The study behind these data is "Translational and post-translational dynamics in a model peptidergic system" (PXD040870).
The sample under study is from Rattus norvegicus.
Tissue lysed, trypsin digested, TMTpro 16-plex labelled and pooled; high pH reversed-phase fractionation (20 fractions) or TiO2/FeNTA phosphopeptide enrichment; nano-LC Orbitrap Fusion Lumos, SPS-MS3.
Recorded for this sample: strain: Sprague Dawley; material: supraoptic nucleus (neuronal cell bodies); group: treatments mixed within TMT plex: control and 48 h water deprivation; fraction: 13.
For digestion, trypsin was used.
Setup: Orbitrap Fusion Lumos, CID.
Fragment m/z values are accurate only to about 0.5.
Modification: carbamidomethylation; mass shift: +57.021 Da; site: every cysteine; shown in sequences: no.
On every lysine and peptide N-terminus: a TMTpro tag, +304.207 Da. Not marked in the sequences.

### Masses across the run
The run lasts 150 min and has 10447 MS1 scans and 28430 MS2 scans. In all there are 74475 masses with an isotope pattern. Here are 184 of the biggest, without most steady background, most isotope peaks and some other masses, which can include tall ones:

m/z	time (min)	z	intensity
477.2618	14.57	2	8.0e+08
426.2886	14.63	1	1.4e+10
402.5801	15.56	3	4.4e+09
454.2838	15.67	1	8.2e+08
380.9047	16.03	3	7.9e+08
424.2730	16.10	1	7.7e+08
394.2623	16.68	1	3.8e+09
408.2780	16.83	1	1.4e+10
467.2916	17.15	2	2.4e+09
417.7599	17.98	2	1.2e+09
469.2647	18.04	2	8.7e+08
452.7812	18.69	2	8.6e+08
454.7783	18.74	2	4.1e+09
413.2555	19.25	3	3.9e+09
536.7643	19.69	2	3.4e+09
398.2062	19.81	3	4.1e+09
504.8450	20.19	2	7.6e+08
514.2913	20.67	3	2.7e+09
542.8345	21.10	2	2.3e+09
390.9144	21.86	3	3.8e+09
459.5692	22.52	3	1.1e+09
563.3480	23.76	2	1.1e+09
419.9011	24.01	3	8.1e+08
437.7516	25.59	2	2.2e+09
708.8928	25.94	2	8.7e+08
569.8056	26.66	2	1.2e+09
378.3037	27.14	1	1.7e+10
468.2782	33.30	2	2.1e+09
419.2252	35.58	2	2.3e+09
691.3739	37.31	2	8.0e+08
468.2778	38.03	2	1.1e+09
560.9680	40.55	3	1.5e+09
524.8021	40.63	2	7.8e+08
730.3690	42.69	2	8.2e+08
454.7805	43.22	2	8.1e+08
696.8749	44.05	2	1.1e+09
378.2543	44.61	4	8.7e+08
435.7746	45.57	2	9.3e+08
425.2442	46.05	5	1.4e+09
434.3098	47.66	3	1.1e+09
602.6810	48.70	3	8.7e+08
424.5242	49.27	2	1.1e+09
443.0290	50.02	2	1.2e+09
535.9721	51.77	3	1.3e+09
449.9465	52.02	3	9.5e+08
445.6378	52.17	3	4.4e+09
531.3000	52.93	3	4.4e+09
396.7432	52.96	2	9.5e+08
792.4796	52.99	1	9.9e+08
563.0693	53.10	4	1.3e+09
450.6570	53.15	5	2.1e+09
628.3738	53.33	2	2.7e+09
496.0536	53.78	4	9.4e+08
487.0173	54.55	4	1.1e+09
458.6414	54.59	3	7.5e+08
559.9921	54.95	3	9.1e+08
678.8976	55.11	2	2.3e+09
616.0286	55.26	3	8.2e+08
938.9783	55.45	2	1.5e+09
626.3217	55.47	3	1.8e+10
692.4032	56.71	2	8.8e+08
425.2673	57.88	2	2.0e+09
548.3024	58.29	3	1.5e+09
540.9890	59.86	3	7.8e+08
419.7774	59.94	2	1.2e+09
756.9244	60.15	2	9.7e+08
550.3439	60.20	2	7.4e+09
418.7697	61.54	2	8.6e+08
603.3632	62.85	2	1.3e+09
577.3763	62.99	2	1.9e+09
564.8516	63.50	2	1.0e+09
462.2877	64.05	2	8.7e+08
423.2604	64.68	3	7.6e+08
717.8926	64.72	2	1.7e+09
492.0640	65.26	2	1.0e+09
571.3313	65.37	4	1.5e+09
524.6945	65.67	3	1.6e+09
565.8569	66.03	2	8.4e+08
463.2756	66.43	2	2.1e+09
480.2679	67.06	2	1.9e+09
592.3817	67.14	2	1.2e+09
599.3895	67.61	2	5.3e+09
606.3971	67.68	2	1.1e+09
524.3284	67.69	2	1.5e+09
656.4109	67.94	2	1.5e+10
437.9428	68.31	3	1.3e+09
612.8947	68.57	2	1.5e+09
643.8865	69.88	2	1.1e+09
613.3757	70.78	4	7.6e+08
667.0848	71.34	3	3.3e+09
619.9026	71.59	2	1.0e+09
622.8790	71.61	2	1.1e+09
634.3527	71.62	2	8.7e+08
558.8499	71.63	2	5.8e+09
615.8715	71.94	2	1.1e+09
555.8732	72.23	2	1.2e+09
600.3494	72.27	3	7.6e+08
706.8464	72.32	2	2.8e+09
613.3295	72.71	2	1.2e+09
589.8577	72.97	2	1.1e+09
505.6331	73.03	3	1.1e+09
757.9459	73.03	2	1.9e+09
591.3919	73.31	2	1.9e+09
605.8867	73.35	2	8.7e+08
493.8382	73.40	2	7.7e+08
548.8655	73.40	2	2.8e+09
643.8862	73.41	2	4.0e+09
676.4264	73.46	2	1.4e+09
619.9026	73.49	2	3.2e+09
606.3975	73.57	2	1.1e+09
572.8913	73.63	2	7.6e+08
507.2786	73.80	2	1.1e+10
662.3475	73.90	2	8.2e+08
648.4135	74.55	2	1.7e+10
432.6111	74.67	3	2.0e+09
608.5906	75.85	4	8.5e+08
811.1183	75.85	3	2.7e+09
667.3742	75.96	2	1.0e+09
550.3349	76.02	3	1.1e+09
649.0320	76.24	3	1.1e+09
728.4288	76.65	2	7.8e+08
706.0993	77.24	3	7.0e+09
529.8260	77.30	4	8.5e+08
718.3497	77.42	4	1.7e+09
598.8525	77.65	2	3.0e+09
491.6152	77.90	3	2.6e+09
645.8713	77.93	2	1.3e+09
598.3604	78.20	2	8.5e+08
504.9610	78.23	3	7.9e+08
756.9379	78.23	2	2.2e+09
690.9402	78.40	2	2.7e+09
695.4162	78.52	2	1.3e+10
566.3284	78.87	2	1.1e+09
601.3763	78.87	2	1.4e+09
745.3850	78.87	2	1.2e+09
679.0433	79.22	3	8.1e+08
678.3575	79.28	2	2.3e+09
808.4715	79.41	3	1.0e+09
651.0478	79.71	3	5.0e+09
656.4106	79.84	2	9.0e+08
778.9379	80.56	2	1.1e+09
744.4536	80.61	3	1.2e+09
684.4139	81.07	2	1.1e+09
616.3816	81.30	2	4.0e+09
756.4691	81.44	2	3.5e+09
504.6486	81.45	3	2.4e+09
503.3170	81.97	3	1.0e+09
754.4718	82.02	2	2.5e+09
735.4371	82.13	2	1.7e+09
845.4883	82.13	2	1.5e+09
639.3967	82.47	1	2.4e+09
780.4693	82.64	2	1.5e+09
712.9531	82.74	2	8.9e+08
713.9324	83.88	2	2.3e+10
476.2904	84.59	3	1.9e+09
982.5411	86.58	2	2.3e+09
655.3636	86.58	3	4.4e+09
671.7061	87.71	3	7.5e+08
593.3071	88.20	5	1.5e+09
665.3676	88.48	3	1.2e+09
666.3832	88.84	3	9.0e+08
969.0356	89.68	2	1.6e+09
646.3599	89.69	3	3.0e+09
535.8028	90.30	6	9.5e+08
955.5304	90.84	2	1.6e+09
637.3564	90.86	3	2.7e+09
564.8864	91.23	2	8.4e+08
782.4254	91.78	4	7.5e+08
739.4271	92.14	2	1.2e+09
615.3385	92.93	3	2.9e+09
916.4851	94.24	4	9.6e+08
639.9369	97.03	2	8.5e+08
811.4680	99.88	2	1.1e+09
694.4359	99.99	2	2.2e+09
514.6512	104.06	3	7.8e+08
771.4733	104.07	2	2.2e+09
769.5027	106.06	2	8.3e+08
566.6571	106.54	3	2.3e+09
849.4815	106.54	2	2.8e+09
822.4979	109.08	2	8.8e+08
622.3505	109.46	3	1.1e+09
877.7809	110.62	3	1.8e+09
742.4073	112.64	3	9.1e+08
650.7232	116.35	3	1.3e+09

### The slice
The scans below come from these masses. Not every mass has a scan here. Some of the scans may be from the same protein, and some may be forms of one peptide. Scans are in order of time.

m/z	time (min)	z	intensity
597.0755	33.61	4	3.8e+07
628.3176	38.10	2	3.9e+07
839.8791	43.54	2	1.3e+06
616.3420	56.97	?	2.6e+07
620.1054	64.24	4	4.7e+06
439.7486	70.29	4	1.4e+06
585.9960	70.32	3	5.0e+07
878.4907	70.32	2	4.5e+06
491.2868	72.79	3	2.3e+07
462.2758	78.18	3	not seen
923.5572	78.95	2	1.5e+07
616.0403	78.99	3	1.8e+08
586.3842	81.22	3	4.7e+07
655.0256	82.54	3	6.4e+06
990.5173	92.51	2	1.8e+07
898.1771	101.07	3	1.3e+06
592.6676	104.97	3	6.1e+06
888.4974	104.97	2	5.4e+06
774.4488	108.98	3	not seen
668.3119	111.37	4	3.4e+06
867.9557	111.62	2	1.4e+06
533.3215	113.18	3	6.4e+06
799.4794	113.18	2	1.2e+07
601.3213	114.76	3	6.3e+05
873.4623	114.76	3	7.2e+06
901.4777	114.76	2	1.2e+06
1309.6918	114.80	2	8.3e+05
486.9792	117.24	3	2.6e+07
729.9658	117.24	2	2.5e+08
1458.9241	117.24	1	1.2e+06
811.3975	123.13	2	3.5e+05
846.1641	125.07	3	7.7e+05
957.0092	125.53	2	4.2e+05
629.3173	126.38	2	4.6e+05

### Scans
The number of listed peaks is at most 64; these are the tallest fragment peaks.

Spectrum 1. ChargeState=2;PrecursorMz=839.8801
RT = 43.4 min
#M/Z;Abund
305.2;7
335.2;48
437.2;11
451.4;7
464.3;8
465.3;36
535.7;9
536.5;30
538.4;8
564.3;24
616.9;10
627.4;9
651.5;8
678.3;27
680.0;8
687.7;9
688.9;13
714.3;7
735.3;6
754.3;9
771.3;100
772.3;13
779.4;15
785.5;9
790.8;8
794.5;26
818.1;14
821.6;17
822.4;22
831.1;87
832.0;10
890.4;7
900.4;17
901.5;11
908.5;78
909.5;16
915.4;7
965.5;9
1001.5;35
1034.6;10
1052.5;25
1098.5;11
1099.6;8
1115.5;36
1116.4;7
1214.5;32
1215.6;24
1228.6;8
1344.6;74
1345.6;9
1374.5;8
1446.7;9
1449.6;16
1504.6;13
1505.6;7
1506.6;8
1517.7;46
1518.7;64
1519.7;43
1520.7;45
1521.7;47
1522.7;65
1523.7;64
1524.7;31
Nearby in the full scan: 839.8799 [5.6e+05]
What it could be:
1. CVNTEGSYECR (very strong, 99%)
Fragment ions:
y6	771.3
precursor-H2O²⁺	831.1
b5	908.5
b9	1344.6
y2	335.2
b1	465.3
y9	1115.5
y8	1001.5
y10	1214.5
a2	536.5
b3	678.3
b7	1052.5
b2	564.3
b8	1215.6
y7	900.4
b5 M+1	909.5
b4	779.4
b10	1504.6
y6 M+1	772.3
y7 M+1	901.5
y9-NH3	1098.5
a1	437.2
b7-H2O	1034.6
b6	965.5
y6-NH3	754.3
b9 M+1	1345.6
y4	627.4
y3	464.3
y9-NH3 M+1	1099.6
b5-H2O	890.4
y9 M+1	1116.4
b10 M+1	1505.6
y5	714.3

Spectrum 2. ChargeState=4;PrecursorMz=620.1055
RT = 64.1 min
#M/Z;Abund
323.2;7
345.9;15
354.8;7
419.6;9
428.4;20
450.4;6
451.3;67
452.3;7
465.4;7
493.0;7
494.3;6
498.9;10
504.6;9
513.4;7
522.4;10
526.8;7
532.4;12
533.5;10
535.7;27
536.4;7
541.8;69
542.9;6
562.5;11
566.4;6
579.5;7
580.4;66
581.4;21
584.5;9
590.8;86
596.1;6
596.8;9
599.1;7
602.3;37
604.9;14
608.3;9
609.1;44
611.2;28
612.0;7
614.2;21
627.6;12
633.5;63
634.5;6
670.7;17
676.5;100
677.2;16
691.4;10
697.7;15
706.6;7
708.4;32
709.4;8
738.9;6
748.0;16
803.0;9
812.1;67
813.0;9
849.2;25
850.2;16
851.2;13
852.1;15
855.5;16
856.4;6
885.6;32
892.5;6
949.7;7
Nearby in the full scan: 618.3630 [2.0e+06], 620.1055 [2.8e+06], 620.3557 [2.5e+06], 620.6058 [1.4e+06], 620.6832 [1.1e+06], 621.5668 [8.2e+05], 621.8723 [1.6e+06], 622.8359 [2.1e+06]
What it could be:
1. KLHEYNTQFQEK (very strong, 99%)
Fragment ions:
b11³⁺	676.5
b9³⁺ or y7-H2O²⁺	590.8
b8³⁺	541.8
b8²⁺	812.1
y1	451.3
y2	580.4
b10³⁺	633.5
b9²⁺	885.6
y3	708.4
y2 M+1	581.4
y4²⁺	428.4
y4	855.5
b7²⁺	748.0
b6²⁺	697.7
y3-NH3	691.4
b8-H2O²⁺	803.0
y3 M+1	709.4
y3²⁺	354.8
y1 M+1	452.3
b10²⁺	949.7
b7-H2O²⁺	738.9
b3²⁺	494.3
y4 M+1	856.4

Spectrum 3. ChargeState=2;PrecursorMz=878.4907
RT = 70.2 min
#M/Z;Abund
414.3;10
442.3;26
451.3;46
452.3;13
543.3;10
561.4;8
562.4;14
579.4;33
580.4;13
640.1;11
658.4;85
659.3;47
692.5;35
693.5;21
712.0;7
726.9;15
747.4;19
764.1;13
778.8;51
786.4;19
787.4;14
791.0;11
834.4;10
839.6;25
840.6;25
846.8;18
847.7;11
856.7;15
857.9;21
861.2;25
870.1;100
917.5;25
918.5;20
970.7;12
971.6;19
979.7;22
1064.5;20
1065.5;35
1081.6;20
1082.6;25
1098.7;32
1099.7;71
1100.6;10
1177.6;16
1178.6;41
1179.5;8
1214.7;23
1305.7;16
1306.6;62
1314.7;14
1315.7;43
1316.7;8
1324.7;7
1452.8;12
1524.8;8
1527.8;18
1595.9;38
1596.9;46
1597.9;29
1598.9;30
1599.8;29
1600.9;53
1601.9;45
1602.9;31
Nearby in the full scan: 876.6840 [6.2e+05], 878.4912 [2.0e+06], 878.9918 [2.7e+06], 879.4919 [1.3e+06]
What it could be:
1. HTDQMFLQK (very strong, 99%)
Fragment ions:
b3	658.4
b3 M+1	659.3
y1	451.3
y3	692.5
y2	579.4
y6	1098.7
b1	442.3
y4	839.6
b5	917.5
y3 M+1	693.5
b6	1064.5
y6-NH3	1081.6
b4	786.4
b8	1305.7
b7	1177.6
y2-NH3	562.4
y8	1314.7
y2 M+1	580.4
y1 M+1	452.3
y5	970.7
a1	414.3
b2	543.3
y2-H2O	561.4

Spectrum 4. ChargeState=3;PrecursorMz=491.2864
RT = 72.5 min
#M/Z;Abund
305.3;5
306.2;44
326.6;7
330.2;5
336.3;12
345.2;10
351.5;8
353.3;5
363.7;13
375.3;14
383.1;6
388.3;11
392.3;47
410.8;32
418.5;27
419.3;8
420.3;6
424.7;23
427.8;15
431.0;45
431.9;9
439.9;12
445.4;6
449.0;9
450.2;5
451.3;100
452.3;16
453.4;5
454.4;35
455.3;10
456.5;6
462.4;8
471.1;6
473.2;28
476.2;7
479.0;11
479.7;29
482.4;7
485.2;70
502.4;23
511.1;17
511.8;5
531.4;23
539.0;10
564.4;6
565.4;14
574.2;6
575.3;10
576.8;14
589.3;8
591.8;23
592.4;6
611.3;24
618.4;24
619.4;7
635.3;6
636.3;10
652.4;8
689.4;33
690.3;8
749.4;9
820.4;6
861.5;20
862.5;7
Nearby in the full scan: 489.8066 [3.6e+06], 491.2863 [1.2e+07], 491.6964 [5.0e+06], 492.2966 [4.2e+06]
What it could be:
1. M[Oxidation]IPASSNK (strong, 95%)
Fragment ions:
y1	451.3
precursor-H2O³⁺	485.2
y6²⁺ or b6²⁺	454.4
b5²⁺	410.8
y7²⁺ or b7²⁺	511.1
y2 or b2	565.4
y3	652.4
b5	820.4

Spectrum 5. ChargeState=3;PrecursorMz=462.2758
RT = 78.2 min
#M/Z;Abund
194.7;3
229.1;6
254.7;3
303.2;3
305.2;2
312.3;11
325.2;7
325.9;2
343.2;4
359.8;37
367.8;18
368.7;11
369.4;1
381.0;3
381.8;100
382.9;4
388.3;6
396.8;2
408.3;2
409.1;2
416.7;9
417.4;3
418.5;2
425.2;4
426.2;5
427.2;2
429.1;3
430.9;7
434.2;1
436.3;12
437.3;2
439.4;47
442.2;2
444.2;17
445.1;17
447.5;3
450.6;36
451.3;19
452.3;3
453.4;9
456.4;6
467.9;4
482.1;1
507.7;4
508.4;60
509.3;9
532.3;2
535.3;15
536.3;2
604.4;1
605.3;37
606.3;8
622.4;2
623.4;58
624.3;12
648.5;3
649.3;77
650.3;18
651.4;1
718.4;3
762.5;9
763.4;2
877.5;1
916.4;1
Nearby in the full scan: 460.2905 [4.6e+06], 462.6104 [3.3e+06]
What it could be:
1. MVNIDGK (very strong, 99%)
Fragment ions:
b4²⁺	381.8
b3	649.3
y2	508.4
y3	623.4
b5²⁺	439.4
y4-H2O²⁺	359.8
y3-H2O	605.3
y1	451.3
b3 M+1	650.3
b2	535.3
y3 M+1	624.3
b1	436.3
y3²⁺	312.3
y5-H2O²⁺	416.7
y2 M+1	509.3
b4	762.5
b6²⁺	467.9
y1 M+1	452.3
y2²⁺	254.7
y4-H2O	718.4
b4 M+1	763.4
b2 M+1	536.3
a1	408.3
b1 M+1	437.3
b5	877.5

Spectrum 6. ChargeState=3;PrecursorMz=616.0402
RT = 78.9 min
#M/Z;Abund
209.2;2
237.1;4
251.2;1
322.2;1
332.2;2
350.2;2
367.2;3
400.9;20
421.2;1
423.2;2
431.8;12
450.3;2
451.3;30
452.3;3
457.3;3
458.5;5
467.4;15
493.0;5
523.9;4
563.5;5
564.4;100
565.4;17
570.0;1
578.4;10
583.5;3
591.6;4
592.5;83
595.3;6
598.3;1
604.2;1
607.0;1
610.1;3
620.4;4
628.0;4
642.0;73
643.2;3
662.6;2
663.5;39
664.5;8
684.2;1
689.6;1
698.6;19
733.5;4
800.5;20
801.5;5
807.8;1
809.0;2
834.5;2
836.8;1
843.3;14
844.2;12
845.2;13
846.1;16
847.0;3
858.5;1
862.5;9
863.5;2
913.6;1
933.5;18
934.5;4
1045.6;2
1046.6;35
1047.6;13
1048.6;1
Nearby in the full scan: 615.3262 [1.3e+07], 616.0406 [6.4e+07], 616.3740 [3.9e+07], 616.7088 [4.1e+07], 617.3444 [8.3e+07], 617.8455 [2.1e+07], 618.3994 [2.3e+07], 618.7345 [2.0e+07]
What it could be:
1. GSGNLEAIHVIK (very strong, 99%)
Fragment ions:
y2	564.4
b9²⁺	592.5
b10²⁺	642.0
y3	663.5
b8	1046.6
y1	451.3
y4²⁺	400.9
y4	800.5
b11²⁺	698.6
b7	933.5
y2 M+1	565.4
b7²⁺	467.4
b8 M+1	1047.6
b6²⁺	431.8
b6	862.5
y3 M+1	664.5
y6²⁺	493.0
y4 M+1	801.5
b7 M+1	934.5
b8²⁺	523.9
b4	620.4
b5	733.5
y1 M+1	452.3
y5²⁺	457.3
precursor-H2O³⁺	610.1
b9-H2O²⁺	583.5
b6 M+1	863.5

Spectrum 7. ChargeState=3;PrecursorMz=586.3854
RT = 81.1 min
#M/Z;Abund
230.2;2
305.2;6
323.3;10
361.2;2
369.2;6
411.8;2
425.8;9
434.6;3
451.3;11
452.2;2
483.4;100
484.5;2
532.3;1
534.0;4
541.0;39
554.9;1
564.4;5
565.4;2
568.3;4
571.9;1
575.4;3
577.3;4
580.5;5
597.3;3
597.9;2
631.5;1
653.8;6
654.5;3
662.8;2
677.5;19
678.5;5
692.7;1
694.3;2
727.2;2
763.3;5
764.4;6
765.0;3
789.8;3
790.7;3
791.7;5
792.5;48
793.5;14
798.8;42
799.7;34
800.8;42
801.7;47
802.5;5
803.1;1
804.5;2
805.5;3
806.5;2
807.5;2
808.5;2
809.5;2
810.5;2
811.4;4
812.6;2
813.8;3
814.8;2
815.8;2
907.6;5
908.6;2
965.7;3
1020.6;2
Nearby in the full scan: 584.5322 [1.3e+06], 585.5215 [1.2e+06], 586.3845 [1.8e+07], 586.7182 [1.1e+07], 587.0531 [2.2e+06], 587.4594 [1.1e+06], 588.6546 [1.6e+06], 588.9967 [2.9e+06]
What it could be:
1. KLN[Deamidated]DLIK (very strong, 99%)
Fragment ions:
b3²⁺	483.4
y4	792.5
b4²⁺	541.0
y3	677.5
y4 M+1	793.5
y1	451.3
b2²⁺	425.8
b6²⁺	653.8
b1²⁺	369.2
y5	907.6
y2	564.4
y3 M+1	678.5
b3	965.7
y6	1020.6
y5 M+1	908.6
y1 M+1	452.2
y2 M+1	565.4

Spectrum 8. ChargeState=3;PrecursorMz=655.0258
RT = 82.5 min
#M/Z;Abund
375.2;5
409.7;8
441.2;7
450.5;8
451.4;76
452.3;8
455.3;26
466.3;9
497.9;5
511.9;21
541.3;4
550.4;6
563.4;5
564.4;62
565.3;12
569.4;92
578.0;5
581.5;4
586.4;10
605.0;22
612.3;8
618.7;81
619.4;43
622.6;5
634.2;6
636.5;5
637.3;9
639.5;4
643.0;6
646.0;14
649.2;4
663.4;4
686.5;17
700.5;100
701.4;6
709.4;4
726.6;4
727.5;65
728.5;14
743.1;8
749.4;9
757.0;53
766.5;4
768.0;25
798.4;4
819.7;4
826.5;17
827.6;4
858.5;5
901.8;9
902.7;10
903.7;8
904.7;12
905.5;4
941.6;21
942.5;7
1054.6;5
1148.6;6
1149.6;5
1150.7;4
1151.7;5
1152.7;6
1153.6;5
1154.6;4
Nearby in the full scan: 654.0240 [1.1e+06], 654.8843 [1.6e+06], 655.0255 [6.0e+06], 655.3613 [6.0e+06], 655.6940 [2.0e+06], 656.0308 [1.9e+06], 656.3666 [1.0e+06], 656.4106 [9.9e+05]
What it could be:
1. GYSHCIDVYIK (very strong, 99%)
Fragment ions:
b9²⁺	700.5
b7²⁺	569.4
b8²⁺	618.7
y1	451.4
y3	727.5
y2	564.4
b10²⁺	757.0
b5²⁺	455.3
b6²⁺	511.9
y5	941.6
y4	826.5
y3 M+1	728.5
y2 M+1	565.3
b4	749.4
b3	612.3
y1 M+1	452.3
y5 M+1	942.5
b4²⁺	375.2
y6	1054.6
y4 M+1	827.6
y3-H2O	709.4

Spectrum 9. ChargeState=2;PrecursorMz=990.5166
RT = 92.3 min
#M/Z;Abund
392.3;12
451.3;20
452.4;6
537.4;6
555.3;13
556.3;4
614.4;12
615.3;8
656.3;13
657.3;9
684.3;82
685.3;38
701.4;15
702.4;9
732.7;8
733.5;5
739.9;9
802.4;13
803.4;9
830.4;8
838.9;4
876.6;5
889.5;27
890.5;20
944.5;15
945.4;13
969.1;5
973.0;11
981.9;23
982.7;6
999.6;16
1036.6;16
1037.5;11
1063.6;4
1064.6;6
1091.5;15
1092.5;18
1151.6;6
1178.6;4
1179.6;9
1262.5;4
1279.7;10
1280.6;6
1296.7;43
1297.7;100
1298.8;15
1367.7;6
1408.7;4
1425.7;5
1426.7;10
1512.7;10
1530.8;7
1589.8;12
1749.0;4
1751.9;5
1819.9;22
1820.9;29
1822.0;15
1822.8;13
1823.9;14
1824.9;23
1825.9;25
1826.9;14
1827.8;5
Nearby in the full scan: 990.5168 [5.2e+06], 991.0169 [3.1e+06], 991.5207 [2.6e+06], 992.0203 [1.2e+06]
What it could be:
1. SYEPYFSTSYK (very strong, 99%)
Fragment ions:
b3	684.3
y8	1296.7
b3 M+1	685.3
y5	889.5
y1	451.3
y5 M+1	890.5
y6	1036.6
b6	1091.5
y3	701.4
b5	944.5
a3	656.3
b2	555.3
y4	802.4
b1	392.3
y2	614.4
y6 M+1	1037.5
b8 or y8-NH3	1279.7
y4 M+1	803.4
b2-H2O	537.4
y1 M+1	452.4
y9	1425.7
b2 M+1	556.3
b8-NH3	1262.5
b7	1178.6
y9-NH3	1408.7
a6	1063.6

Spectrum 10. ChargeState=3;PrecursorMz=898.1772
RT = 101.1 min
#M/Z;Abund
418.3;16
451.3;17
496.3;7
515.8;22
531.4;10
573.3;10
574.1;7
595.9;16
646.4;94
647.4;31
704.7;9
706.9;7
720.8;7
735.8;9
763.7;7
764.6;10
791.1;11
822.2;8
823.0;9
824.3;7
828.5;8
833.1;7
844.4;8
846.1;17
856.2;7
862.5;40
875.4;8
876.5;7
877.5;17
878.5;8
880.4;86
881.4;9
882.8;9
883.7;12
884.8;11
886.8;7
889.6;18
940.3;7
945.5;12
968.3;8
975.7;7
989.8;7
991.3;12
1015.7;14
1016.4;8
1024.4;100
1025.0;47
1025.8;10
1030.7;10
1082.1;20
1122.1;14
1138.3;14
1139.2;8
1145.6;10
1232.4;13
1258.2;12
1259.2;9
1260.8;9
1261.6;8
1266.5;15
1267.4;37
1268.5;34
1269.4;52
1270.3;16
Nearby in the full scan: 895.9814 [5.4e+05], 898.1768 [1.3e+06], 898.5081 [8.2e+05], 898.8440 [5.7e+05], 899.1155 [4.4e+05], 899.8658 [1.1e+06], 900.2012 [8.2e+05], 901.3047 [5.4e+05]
What it could be:
1. LLDPANTQQFDDFKK (very strong, 99%)
Fragment ions:
y12²⁺	1024.4
b3	646.4
b3 M+1	647.4
y1	451.3
b1	418.3
y14²⁺	1138.3
y2	883.7
y3	1030.7
b2	531.4
y4	1145.6
y5	1260.8
b12-H2O²⁺	823.0
y6²⁺	704.7
y5 M+1	1261.6
y10²⁺	940.3
y11²⁺	975.7

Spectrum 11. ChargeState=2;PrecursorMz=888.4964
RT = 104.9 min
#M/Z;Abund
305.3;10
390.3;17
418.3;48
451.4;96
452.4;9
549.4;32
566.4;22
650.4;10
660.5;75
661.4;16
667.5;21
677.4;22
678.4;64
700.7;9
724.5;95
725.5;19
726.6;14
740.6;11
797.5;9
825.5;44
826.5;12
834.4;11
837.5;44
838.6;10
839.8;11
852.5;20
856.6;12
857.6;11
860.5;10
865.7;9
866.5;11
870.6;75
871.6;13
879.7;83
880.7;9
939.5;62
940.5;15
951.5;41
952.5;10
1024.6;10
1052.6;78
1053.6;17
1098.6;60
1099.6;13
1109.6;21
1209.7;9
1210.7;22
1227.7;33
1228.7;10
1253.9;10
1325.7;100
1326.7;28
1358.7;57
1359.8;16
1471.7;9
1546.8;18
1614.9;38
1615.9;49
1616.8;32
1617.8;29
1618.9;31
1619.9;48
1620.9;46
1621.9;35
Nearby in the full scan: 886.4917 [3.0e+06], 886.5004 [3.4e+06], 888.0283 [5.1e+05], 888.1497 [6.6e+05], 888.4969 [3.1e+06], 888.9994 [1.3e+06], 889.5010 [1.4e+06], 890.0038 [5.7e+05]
What it could be:
1. LMEFNLGTDK (very strong, 99%)
Fragment ions:
b9	1325.7
y1	451.4
y4	724.5
precursor-H2O²⁺	879.7
b6	1052.6
b3	678.4
b5	939.5
y7	1098.6
y9	1358.7
b1	418.3
b4	825.5
y5	837.5
y6	951.5
y8	1227.7
b2	549.4
b9 M+1	1326.7
b8	1210.7
y2	566.4
y3	667.5
b7	1109.6
y4 M+1	725.5
b6 M+1	1053.6
a1	390.3
y9 M+1	1359.8
b5 M+1	940.5
y7 M+1	1099.6
b4 M+1	826.5
a3 or y3-NH3	650.4
y5 M+1	838.6
a6	1024.6
y6 M+1	952.5
y8 M+1	1228.7
y1 M+1	452.4
y8-H2O	1209.7
a4	797.5

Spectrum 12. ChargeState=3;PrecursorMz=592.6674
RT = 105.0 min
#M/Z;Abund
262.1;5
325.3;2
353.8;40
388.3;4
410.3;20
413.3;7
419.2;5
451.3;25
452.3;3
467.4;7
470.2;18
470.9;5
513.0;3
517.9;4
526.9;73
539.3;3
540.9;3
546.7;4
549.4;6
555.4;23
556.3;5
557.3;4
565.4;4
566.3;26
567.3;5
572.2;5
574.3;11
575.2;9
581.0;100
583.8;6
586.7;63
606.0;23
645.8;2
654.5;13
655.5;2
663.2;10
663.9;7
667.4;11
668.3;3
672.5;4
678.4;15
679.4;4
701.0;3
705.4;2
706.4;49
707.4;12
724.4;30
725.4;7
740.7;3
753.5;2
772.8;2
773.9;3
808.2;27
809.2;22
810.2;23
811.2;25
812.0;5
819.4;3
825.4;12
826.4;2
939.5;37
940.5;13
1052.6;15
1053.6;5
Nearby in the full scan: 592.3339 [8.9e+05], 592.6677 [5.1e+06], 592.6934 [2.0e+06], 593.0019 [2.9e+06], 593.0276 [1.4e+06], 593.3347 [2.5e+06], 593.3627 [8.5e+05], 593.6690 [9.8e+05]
Same neutral mass as scan 11, at another charge and at about the same time. The peaks in common include that scan's b3, b4, b5, b6, y1, y2, y3 and y4.
What it could be:
1. LMEFNLGTDK (very strong, 99%)
Fragment ions:
b6²⁺	526.9
precursor-H2O³⁺	586.7
y4-H2O	706.4
b5	939.5
y4	724.4
y2	566.3
y1	451.3
b8²⁺	606.0
b7²⁺	555.4
y5-H2O²⁺	410.3
b5²⁺	470.2
b6	1052.6
b3	678.4
b9-H2O²⁺	654.5
b5 M+1	940.5
y4-H2O M+1	707.4
b4	825.4
y3	667.4
b9²⁺	663.2
y4 M+1	725.4
y5²⁺	419.2
b6 M+1	1053.6
y2 M+1	567.3
b3 M+1	679.4
y1 M+1	452.3
y5-H2O	819.4
y3 M+1	668.3
b4 M+1	826.4

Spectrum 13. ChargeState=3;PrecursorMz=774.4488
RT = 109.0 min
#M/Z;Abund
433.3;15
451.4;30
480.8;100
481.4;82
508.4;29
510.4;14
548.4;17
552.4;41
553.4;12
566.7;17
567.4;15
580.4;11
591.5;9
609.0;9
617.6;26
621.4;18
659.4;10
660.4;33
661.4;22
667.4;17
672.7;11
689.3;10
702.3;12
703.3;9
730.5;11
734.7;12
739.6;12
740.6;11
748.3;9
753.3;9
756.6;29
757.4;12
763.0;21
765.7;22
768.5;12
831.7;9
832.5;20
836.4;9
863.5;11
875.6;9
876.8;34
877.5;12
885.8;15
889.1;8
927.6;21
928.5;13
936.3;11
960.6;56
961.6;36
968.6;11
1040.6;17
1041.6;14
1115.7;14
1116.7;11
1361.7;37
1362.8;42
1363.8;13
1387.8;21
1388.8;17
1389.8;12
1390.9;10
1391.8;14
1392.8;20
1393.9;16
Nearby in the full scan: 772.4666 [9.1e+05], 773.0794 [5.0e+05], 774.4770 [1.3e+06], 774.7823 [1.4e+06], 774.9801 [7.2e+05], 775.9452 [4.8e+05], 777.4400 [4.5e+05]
What it could be:
1. IEIPM[Oxidation]DLTQPPTITK (moderate, 80%)
2. anything else (very weak, 20%)
Fragment ions:
y6²⁺	480.8
y6	960.6
y2	552.4
b9	1361.7
y6 M+1	961.6
b13-H2O²⁺	876.8
b3	660.4
y1	451.4
b8²⁺	617.6
b7²⁺	566.7
b13²⁺	885.8
y1-H2O	433.3
y2 M+1	553.4
precursor-H2O³⁺	768.5
b14²⁺	936.3
y5	863.5
y12²⁺	831.7

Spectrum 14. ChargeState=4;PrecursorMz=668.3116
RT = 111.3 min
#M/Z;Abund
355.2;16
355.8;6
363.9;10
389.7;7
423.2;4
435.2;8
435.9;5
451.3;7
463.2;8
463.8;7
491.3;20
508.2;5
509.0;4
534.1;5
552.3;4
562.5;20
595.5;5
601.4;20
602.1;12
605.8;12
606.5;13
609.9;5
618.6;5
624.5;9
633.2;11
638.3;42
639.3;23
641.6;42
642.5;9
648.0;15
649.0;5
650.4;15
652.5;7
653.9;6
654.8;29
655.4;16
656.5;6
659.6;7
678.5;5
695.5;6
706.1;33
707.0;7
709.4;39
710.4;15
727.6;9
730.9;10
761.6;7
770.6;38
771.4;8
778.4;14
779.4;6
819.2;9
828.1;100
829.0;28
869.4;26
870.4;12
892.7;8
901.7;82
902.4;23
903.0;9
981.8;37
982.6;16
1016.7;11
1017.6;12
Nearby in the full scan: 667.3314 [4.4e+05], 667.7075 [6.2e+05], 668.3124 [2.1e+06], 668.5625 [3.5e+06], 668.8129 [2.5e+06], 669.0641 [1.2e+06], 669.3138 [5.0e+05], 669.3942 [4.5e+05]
What it could be:
1. N[Deamidated]AFACFDEEASGFIHEDHLR (strong, 95%)
Fragment ions:
y14²⁺	828.1
y15²⁺	901.7
b3	638.3
y11²⁺	641.6
b4	709.4
y13²⁺	770.6
y16²⁺	981.8
y12²⁺	706.1
y16³⁺	654.8
b5	869.4
b3 M+1	639.3
y7-NH3	902.4
y9²⁺	562.5
y15³⁺	601.4
b2	491.3
b4 M+1	710.4
b5 M+1	870.4
y10²⁺	605.8
b6 or y17²⁺	1016.7
b10²⁺	730.9
y18³⁺	727.6

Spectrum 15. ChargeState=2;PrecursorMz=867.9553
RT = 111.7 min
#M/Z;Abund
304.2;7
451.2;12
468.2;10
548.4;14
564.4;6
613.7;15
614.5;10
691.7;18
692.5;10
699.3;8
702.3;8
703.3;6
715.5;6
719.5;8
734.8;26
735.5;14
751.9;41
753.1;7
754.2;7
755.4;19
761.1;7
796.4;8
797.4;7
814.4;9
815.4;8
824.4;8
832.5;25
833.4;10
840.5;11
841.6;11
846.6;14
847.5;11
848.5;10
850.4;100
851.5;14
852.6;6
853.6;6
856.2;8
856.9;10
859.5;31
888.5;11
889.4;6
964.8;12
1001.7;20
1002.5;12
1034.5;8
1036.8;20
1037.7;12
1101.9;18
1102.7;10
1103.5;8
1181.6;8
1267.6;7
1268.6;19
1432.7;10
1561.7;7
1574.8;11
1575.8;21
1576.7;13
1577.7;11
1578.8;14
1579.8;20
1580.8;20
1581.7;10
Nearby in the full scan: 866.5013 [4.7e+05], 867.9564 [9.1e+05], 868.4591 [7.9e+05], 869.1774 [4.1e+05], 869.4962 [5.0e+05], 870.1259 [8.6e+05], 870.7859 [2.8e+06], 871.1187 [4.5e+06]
What it could be:
1. YSFWLTTVEER (strong, 90%)
Fragment ions:
b5	1001.7
b4	888.5
b1	468.2
b3	702.3
y2	304.2
y10	1267.6
b4 M+1	889.4

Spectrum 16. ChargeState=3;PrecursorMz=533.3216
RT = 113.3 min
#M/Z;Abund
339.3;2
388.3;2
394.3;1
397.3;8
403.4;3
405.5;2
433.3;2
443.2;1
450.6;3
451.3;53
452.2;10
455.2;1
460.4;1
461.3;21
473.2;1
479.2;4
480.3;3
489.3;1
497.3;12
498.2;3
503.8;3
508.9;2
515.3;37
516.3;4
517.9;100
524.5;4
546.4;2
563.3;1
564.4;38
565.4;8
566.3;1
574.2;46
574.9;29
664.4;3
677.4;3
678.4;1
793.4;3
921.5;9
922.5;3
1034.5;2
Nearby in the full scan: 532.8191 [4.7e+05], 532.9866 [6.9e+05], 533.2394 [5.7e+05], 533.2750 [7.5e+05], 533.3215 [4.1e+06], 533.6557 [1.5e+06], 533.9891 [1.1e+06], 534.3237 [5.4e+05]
What it could be:
1. DMLEQLLK (very strong, 99%)
Fragment ions:
b6²⁺	517.9
y1	451.3
b7²⁺	574.2
y2	564.4
y6-H2O²⁺	515.3
b5²⁺	461.3
y1 M+1	452.2
b5	921.5
y2 M+1	565.4
b4²⁺	397.3
y6²⁺	524.5
y3	677.4
b4	793.4
b3	664.4
y4²⁺	403.4
b5 M+1	922.5
b4-H2O²⁺	388.3
y3²⁺	339.3
b6	1034.5
y3 M+1	678.4

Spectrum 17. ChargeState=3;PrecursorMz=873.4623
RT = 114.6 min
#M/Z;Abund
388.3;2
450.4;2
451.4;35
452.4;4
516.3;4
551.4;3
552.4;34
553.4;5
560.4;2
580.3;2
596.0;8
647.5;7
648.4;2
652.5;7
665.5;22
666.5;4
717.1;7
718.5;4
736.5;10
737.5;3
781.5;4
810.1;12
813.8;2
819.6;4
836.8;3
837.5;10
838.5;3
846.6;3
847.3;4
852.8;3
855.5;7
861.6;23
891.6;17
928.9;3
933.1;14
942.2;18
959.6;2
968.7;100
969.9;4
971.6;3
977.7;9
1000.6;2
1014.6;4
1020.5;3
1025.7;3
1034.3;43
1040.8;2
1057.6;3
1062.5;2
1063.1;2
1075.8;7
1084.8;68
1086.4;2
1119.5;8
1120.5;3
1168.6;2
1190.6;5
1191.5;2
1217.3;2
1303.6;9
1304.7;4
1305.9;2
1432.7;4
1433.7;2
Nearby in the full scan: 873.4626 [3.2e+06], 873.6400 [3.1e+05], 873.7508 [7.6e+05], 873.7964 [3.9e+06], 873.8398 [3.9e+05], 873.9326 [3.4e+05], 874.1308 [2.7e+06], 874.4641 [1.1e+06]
What it could be:
1. DDLENEVALEEGYTALTK (very strong, 99%)
Fragment ions:
b15-H2O²⁺	968.7
b17²⁺	1084.8
b16²⁺	1034.3
y1	451.4
y2	552.4
y3	665.5
b14²⁺	942.2
b13²⁺	891.6
b14-H2O²⁺	933.1
b12²⁺	810.1
y4	736.5
y5	837.5
b9	1303.6
b15²⁺ or y15-NH3²⁺	977.7
b7	1119.5
y13-H2O²⁺	855.5
b9²⁺	652.5
y3-H2O	647.5
b10²⁺	717.1
b8	1190.6
y2 M+1	553.4
b11²⁺	781.5
y5-H2O	819.6
y1 M+1	452.4
y3 M+1	666.5
b9 M+1	1304.7
b10	1432.7
y4-H2O	718.5
y7	1057.6
b7 M+1	1120.5
y4 M+1	737.5
y5 M+1	838.5
b6	1020.5
b8 M+1	1191.5
y6	1000.6
b10 M+1	1433.7

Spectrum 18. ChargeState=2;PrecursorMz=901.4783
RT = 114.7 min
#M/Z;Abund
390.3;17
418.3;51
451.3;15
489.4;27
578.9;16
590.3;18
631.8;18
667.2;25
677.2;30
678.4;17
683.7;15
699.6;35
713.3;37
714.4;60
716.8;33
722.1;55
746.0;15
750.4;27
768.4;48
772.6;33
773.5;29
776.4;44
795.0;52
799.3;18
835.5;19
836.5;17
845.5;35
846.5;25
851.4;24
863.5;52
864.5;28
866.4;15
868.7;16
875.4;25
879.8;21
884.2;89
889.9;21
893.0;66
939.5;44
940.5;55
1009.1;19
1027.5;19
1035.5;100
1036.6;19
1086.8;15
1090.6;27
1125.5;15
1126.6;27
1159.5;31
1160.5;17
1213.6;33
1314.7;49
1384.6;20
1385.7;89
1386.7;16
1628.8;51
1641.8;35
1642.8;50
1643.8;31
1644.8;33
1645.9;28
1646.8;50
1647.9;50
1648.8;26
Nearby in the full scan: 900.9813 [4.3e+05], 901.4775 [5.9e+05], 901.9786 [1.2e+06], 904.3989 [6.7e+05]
What it could be:
1. LATSWPEFYIDR (strong, 90%)
Fragment ions:
b5	863.5
b1	418.3
y7	939.5
y5	713.3
b5-H2O	845.5
b4	677.2
b5 M+1	864.5
b2	489.4
y11	1384.6
a5	835.5
b3	590.3
a1	390.3
b4 M+1	678.4
y8	1125.5

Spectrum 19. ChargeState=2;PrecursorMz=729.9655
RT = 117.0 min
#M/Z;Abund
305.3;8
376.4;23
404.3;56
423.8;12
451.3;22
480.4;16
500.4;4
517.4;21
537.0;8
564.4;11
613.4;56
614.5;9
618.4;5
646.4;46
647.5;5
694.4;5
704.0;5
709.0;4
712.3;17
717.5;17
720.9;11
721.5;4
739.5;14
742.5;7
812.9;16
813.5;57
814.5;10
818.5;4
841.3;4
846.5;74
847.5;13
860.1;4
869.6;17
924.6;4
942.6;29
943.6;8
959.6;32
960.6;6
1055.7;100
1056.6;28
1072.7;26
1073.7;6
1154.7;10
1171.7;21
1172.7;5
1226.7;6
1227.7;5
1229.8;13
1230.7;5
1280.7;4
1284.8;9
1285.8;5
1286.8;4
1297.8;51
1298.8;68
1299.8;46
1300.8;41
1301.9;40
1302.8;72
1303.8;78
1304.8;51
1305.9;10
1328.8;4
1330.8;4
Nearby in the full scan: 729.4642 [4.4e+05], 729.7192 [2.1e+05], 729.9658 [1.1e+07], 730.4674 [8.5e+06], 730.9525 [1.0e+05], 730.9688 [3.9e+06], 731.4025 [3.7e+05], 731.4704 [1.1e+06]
What it could be:
1. VLEAELLVLR (very strong, 99%)
Fragment ions:
y9	1055.7
b5	846.5
y7	813.5
y5	613.4
b1	404.3
b3	646.4
b6	959.6
y8	942.6
y9 M+1	1056.6
b7	1072.7
a1	376.4
b2	517.4
b8	1171.7
b4	717.5
b5 M+1	847.5
precursor-H2O²⁺	720.9
y7 M+1	814.5
y5 M+1	614.5
b9	1284.8
y8 M+1	943.6
y6	742.5
b6 M+1	960.6
b7 M+1	1073.7
b8 M+1	1172.7
b3 M+1	647.5
b9 M+1	1285.8
a3	618.4
y4	500.4
y8-H2O	924.6
a5	818.5

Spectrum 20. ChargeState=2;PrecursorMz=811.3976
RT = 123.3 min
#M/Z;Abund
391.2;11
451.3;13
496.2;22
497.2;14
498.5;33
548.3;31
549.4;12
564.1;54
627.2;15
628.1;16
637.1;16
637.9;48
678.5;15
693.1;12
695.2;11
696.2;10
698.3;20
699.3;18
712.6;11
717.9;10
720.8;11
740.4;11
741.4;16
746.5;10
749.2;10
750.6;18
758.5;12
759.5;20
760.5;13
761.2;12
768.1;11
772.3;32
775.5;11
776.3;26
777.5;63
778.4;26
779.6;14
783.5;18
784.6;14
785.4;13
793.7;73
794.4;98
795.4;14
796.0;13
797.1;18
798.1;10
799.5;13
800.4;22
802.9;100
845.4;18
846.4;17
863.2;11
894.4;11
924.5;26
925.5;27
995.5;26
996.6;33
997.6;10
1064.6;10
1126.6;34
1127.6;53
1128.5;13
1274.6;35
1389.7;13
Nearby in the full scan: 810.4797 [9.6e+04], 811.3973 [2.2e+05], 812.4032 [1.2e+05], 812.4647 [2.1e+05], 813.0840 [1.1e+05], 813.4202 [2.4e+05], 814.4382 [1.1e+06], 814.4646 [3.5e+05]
What it could be:
1. ATSNVFAMFDQS (very strong, 99%)
Fragment ions:
b5	777.5
b8	1126.6
b7	995.5
b5 M+1	778.4
b6	924.5
y4	496.2
b5-H2O	759.5
y6	698.3
y7	845.4
y5	627.2
b4	678.5

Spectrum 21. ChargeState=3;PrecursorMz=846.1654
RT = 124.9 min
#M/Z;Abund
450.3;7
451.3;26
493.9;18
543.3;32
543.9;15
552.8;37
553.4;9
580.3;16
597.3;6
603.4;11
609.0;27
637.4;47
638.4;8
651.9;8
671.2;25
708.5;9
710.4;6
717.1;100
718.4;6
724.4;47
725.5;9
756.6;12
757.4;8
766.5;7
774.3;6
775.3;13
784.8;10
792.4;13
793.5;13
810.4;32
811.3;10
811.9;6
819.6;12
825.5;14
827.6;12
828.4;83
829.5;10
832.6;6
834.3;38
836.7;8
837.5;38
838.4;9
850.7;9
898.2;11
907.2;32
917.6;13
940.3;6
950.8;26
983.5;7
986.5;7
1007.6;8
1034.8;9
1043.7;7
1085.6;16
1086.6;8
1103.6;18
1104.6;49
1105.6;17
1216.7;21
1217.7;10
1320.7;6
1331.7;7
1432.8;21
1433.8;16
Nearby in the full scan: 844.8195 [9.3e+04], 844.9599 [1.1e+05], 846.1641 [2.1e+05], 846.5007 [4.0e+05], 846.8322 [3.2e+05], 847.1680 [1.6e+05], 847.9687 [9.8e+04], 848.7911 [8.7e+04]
What it could be:
1. AVLESISVIDTPGILSGEK (very strong, 99%)
Fragment ions:
b11²⁺	717.1
y8	1104.6
y3	637.4
y4	724.4
y5	837.5
b15²⁺	907.2
y13²⁺	810.4
b9²⁺	609.0
b16²⁺	950.8
y1	451.3
b11	1432.8
b9	1216.7
b8	1103.6
y8 M+1	1105.6
y2	580.3
b8-H2O	1085.6
b6	917.6
b12-H2O²⁺	756.6
b15-H2O²⁺	898.2
y9²⁺	603.4
b9 M+1	1217.7
b14²⁺	850.7
y4 M+1	725.5
y5 M+1	838.4
b18-H2O²⁺	1034.8
y10-H2O²⁺	651.9
y7	1007.6
y3 M+1	638.4
b7-H2O	986.5
b18²⁺	1043.7
b10	1331.7
y10	1320.7

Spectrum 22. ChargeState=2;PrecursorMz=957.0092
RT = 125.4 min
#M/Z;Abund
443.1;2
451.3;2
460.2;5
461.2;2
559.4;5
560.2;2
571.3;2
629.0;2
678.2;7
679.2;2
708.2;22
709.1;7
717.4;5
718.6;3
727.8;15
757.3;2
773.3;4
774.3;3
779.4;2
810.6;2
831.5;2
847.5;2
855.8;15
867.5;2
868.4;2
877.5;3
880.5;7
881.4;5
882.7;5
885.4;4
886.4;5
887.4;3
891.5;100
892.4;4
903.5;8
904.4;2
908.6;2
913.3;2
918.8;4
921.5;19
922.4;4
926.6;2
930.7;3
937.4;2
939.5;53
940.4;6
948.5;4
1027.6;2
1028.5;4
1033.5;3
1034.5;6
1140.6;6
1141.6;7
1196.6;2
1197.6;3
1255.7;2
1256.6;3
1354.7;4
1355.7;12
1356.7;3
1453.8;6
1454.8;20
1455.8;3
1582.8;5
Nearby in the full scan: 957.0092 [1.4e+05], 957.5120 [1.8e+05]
What it could be:
1. NANLYFLDVVQQAN (strong, 90%)
Fragment ions:
b5	880.5
b7	1140.6
b10	1453.8
y4	460.2
b4	717.4
b5 M+1	881.4
y5	559.4
y8	886.4
b9	1354.7
y7	773.3
y9	1033.5
y8 M+1	887.4
b6	1027.6
y10	1196.6
b8	1255.7
y4-NH3	443.1
y5 M+1	560.2

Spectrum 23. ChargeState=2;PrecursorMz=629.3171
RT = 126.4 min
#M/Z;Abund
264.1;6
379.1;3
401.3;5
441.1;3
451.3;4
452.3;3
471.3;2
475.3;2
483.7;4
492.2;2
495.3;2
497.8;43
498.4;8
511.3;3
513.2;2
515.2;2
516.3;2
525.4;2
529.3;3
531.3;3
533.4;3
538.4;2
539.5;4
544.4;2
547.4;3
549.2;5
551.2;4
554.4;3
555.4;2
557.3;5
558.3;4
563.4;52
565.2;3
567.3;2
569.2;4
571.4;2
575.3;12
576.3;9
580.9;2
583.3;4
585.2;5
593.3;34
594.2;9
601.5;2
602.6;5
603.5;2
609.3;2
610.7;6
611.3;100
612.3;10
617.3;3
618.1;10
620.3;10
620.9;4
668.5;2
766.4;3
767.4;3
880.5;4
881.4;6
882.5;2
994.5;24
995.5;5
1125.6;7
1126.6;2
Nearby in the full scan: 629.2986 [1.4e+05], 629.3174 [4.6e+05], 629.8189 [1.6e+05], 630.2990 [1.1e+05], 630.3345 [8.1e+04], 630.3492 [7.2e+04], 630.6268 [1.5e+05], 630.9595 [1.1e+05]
What it could be:
1. FWQDLMN (strong, 90%)
Fragment ions:
b5	994.5
b6	1125.6
b4	881.4
y2	264.1
b5 M+1	995.5
b1	452.3
b3	766.4
b6 M+1	1126.6
y4	492.2
b4 M+1	882.5

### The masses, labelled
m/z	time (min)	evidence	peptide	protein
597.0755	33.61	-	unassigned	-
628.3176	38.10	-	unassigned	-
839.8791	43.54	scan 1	CVNTEGSYECR	Creld1
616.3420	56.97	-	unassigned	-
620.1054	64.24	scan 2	KLHEYNTQFQEK	Pik3r1
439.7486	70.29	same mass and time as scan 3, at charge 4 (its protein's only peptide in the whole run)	HTDQMFLQK	Ppm1f (rests on one peptide)
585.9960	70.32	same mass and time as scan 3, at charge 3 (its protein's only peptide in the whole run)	HTDQMFLQK	Ppm1f (rests on one peptide)
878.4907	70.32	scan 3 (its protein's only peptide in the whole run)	HTDQMFLQK	Ppm1f (rests on one peptide)
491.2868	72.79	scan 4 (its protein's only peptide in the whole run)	M[Oxidation]IPASSNK	Fnbp4 (rests on one peptide)
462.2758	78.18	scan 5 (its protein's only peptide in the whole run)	MVNIDGK	RCG61209, isoform CRA_b (A6KEH1) (rests on one peptide)
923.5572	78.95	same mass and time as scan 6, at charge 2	GSGNLEAIHVIK	Cct2
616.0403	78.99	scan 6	GSGNLEAIHVIK	Cct2
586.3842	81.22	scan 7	KLN[Deamidated]DLIK	Ehd3 (or a close relative)
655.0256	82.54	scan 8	GYSHCIDVYIK	Exoc5
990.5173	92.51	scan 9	SYEPYFSTSYK	Nefl
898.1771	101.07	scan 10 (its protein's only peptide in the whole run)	LLDPANTQQFDDFKK	Wdr59 (rests on one peptide)
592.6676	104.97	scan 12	LMEFNLGTDK	Exoc5
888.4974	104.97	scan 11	LMEFNLGTDK	Exoc5
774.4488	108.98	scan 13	IEIPM[Oxidation]DLTQPPTITK (uncertain)	Nfasc (or a close relative), if the peptide is right
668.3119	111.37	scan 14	N[Deamidated]AFACFDEEASGFIHEDHLR	Myl9
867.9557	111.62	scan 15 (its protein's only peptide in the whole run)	YSFWLTTVEER	Col4a6 (rests on one peptide)
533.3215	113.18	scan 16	DMLEQLLK	Daam2
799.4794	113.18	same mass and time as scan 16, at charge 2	DMLEQLLK	Daam2
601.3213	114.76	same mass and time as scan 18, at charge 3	LATSWPEFYIDR	Daam2
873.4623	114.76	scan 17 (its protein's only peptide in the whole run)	DDLENEVALEEGYTALTK	Pdyn (rests on one peptide)
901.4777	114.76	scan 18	LATSWPEFYIDR	Daam2
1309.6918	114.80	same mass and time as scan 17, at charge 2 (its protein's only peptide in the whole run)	DDLENEVALEEGYTALTK	Pdyn (rests on one peptide)
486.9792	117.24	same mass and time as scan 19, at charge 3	VLEAELLVLR	Nefl
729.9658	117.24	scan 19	VLEAELLVLR	Nefl
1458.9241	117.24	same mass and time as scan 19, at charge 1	VLEAELLVLR	Nefl
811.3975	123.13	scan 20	ATSNVFAMFDQS	Myl9 (or a close relative)
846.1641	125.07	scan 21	AVLESISVIDTPGILSGEK	Ehd3
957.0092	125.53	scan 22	NANLYFLDVVQQAN	Exoc5
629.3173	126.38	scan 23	FWQDLMN	Cct2

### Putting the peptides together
- Scans 6 and 23: 2 peptides of T-complex protein 1 subunit beta (Cct2, Q5XIM9). These scans cover residues 155-161 and 192-203 of its 535 residues.
- Scans 7 and 21: 2 peptides of EH domain-containing protein 3 (Ehd3, Q8R491). These scans cover residues 144-162 and 293-299 of its 535 residues. 1 of the peptides could also come from a close relative.
- Scans 8, 11, 12 and 22: 3 peptides of Exocyst complex component 5 (Exoc5, P97878). These scans cover residues 224-234, 321-330 and 477-490 of its 708 residues.
- Scans 9 and 19: 2 peptides of Neurofilament light polypeptide (Nefl, P19527). These scans cover residues 5-15 and 117-126 of its 542 residues.
- Scans 14 and 20: 2 peptides of Myosin regulatory light polypeptide 9 (Myl9, Q64122). These scans cover residues 18-29 and 105-124 of its 171 residues. 1 of the peptides could also come from a close relative.
- Scans 16 and 18: 2 peptides of Dishevelled associated activator of morphogenesis 2 (Daam2, A0A0G2K988). These scans cover residues 94-105 and 759-766 of its 1115 residues.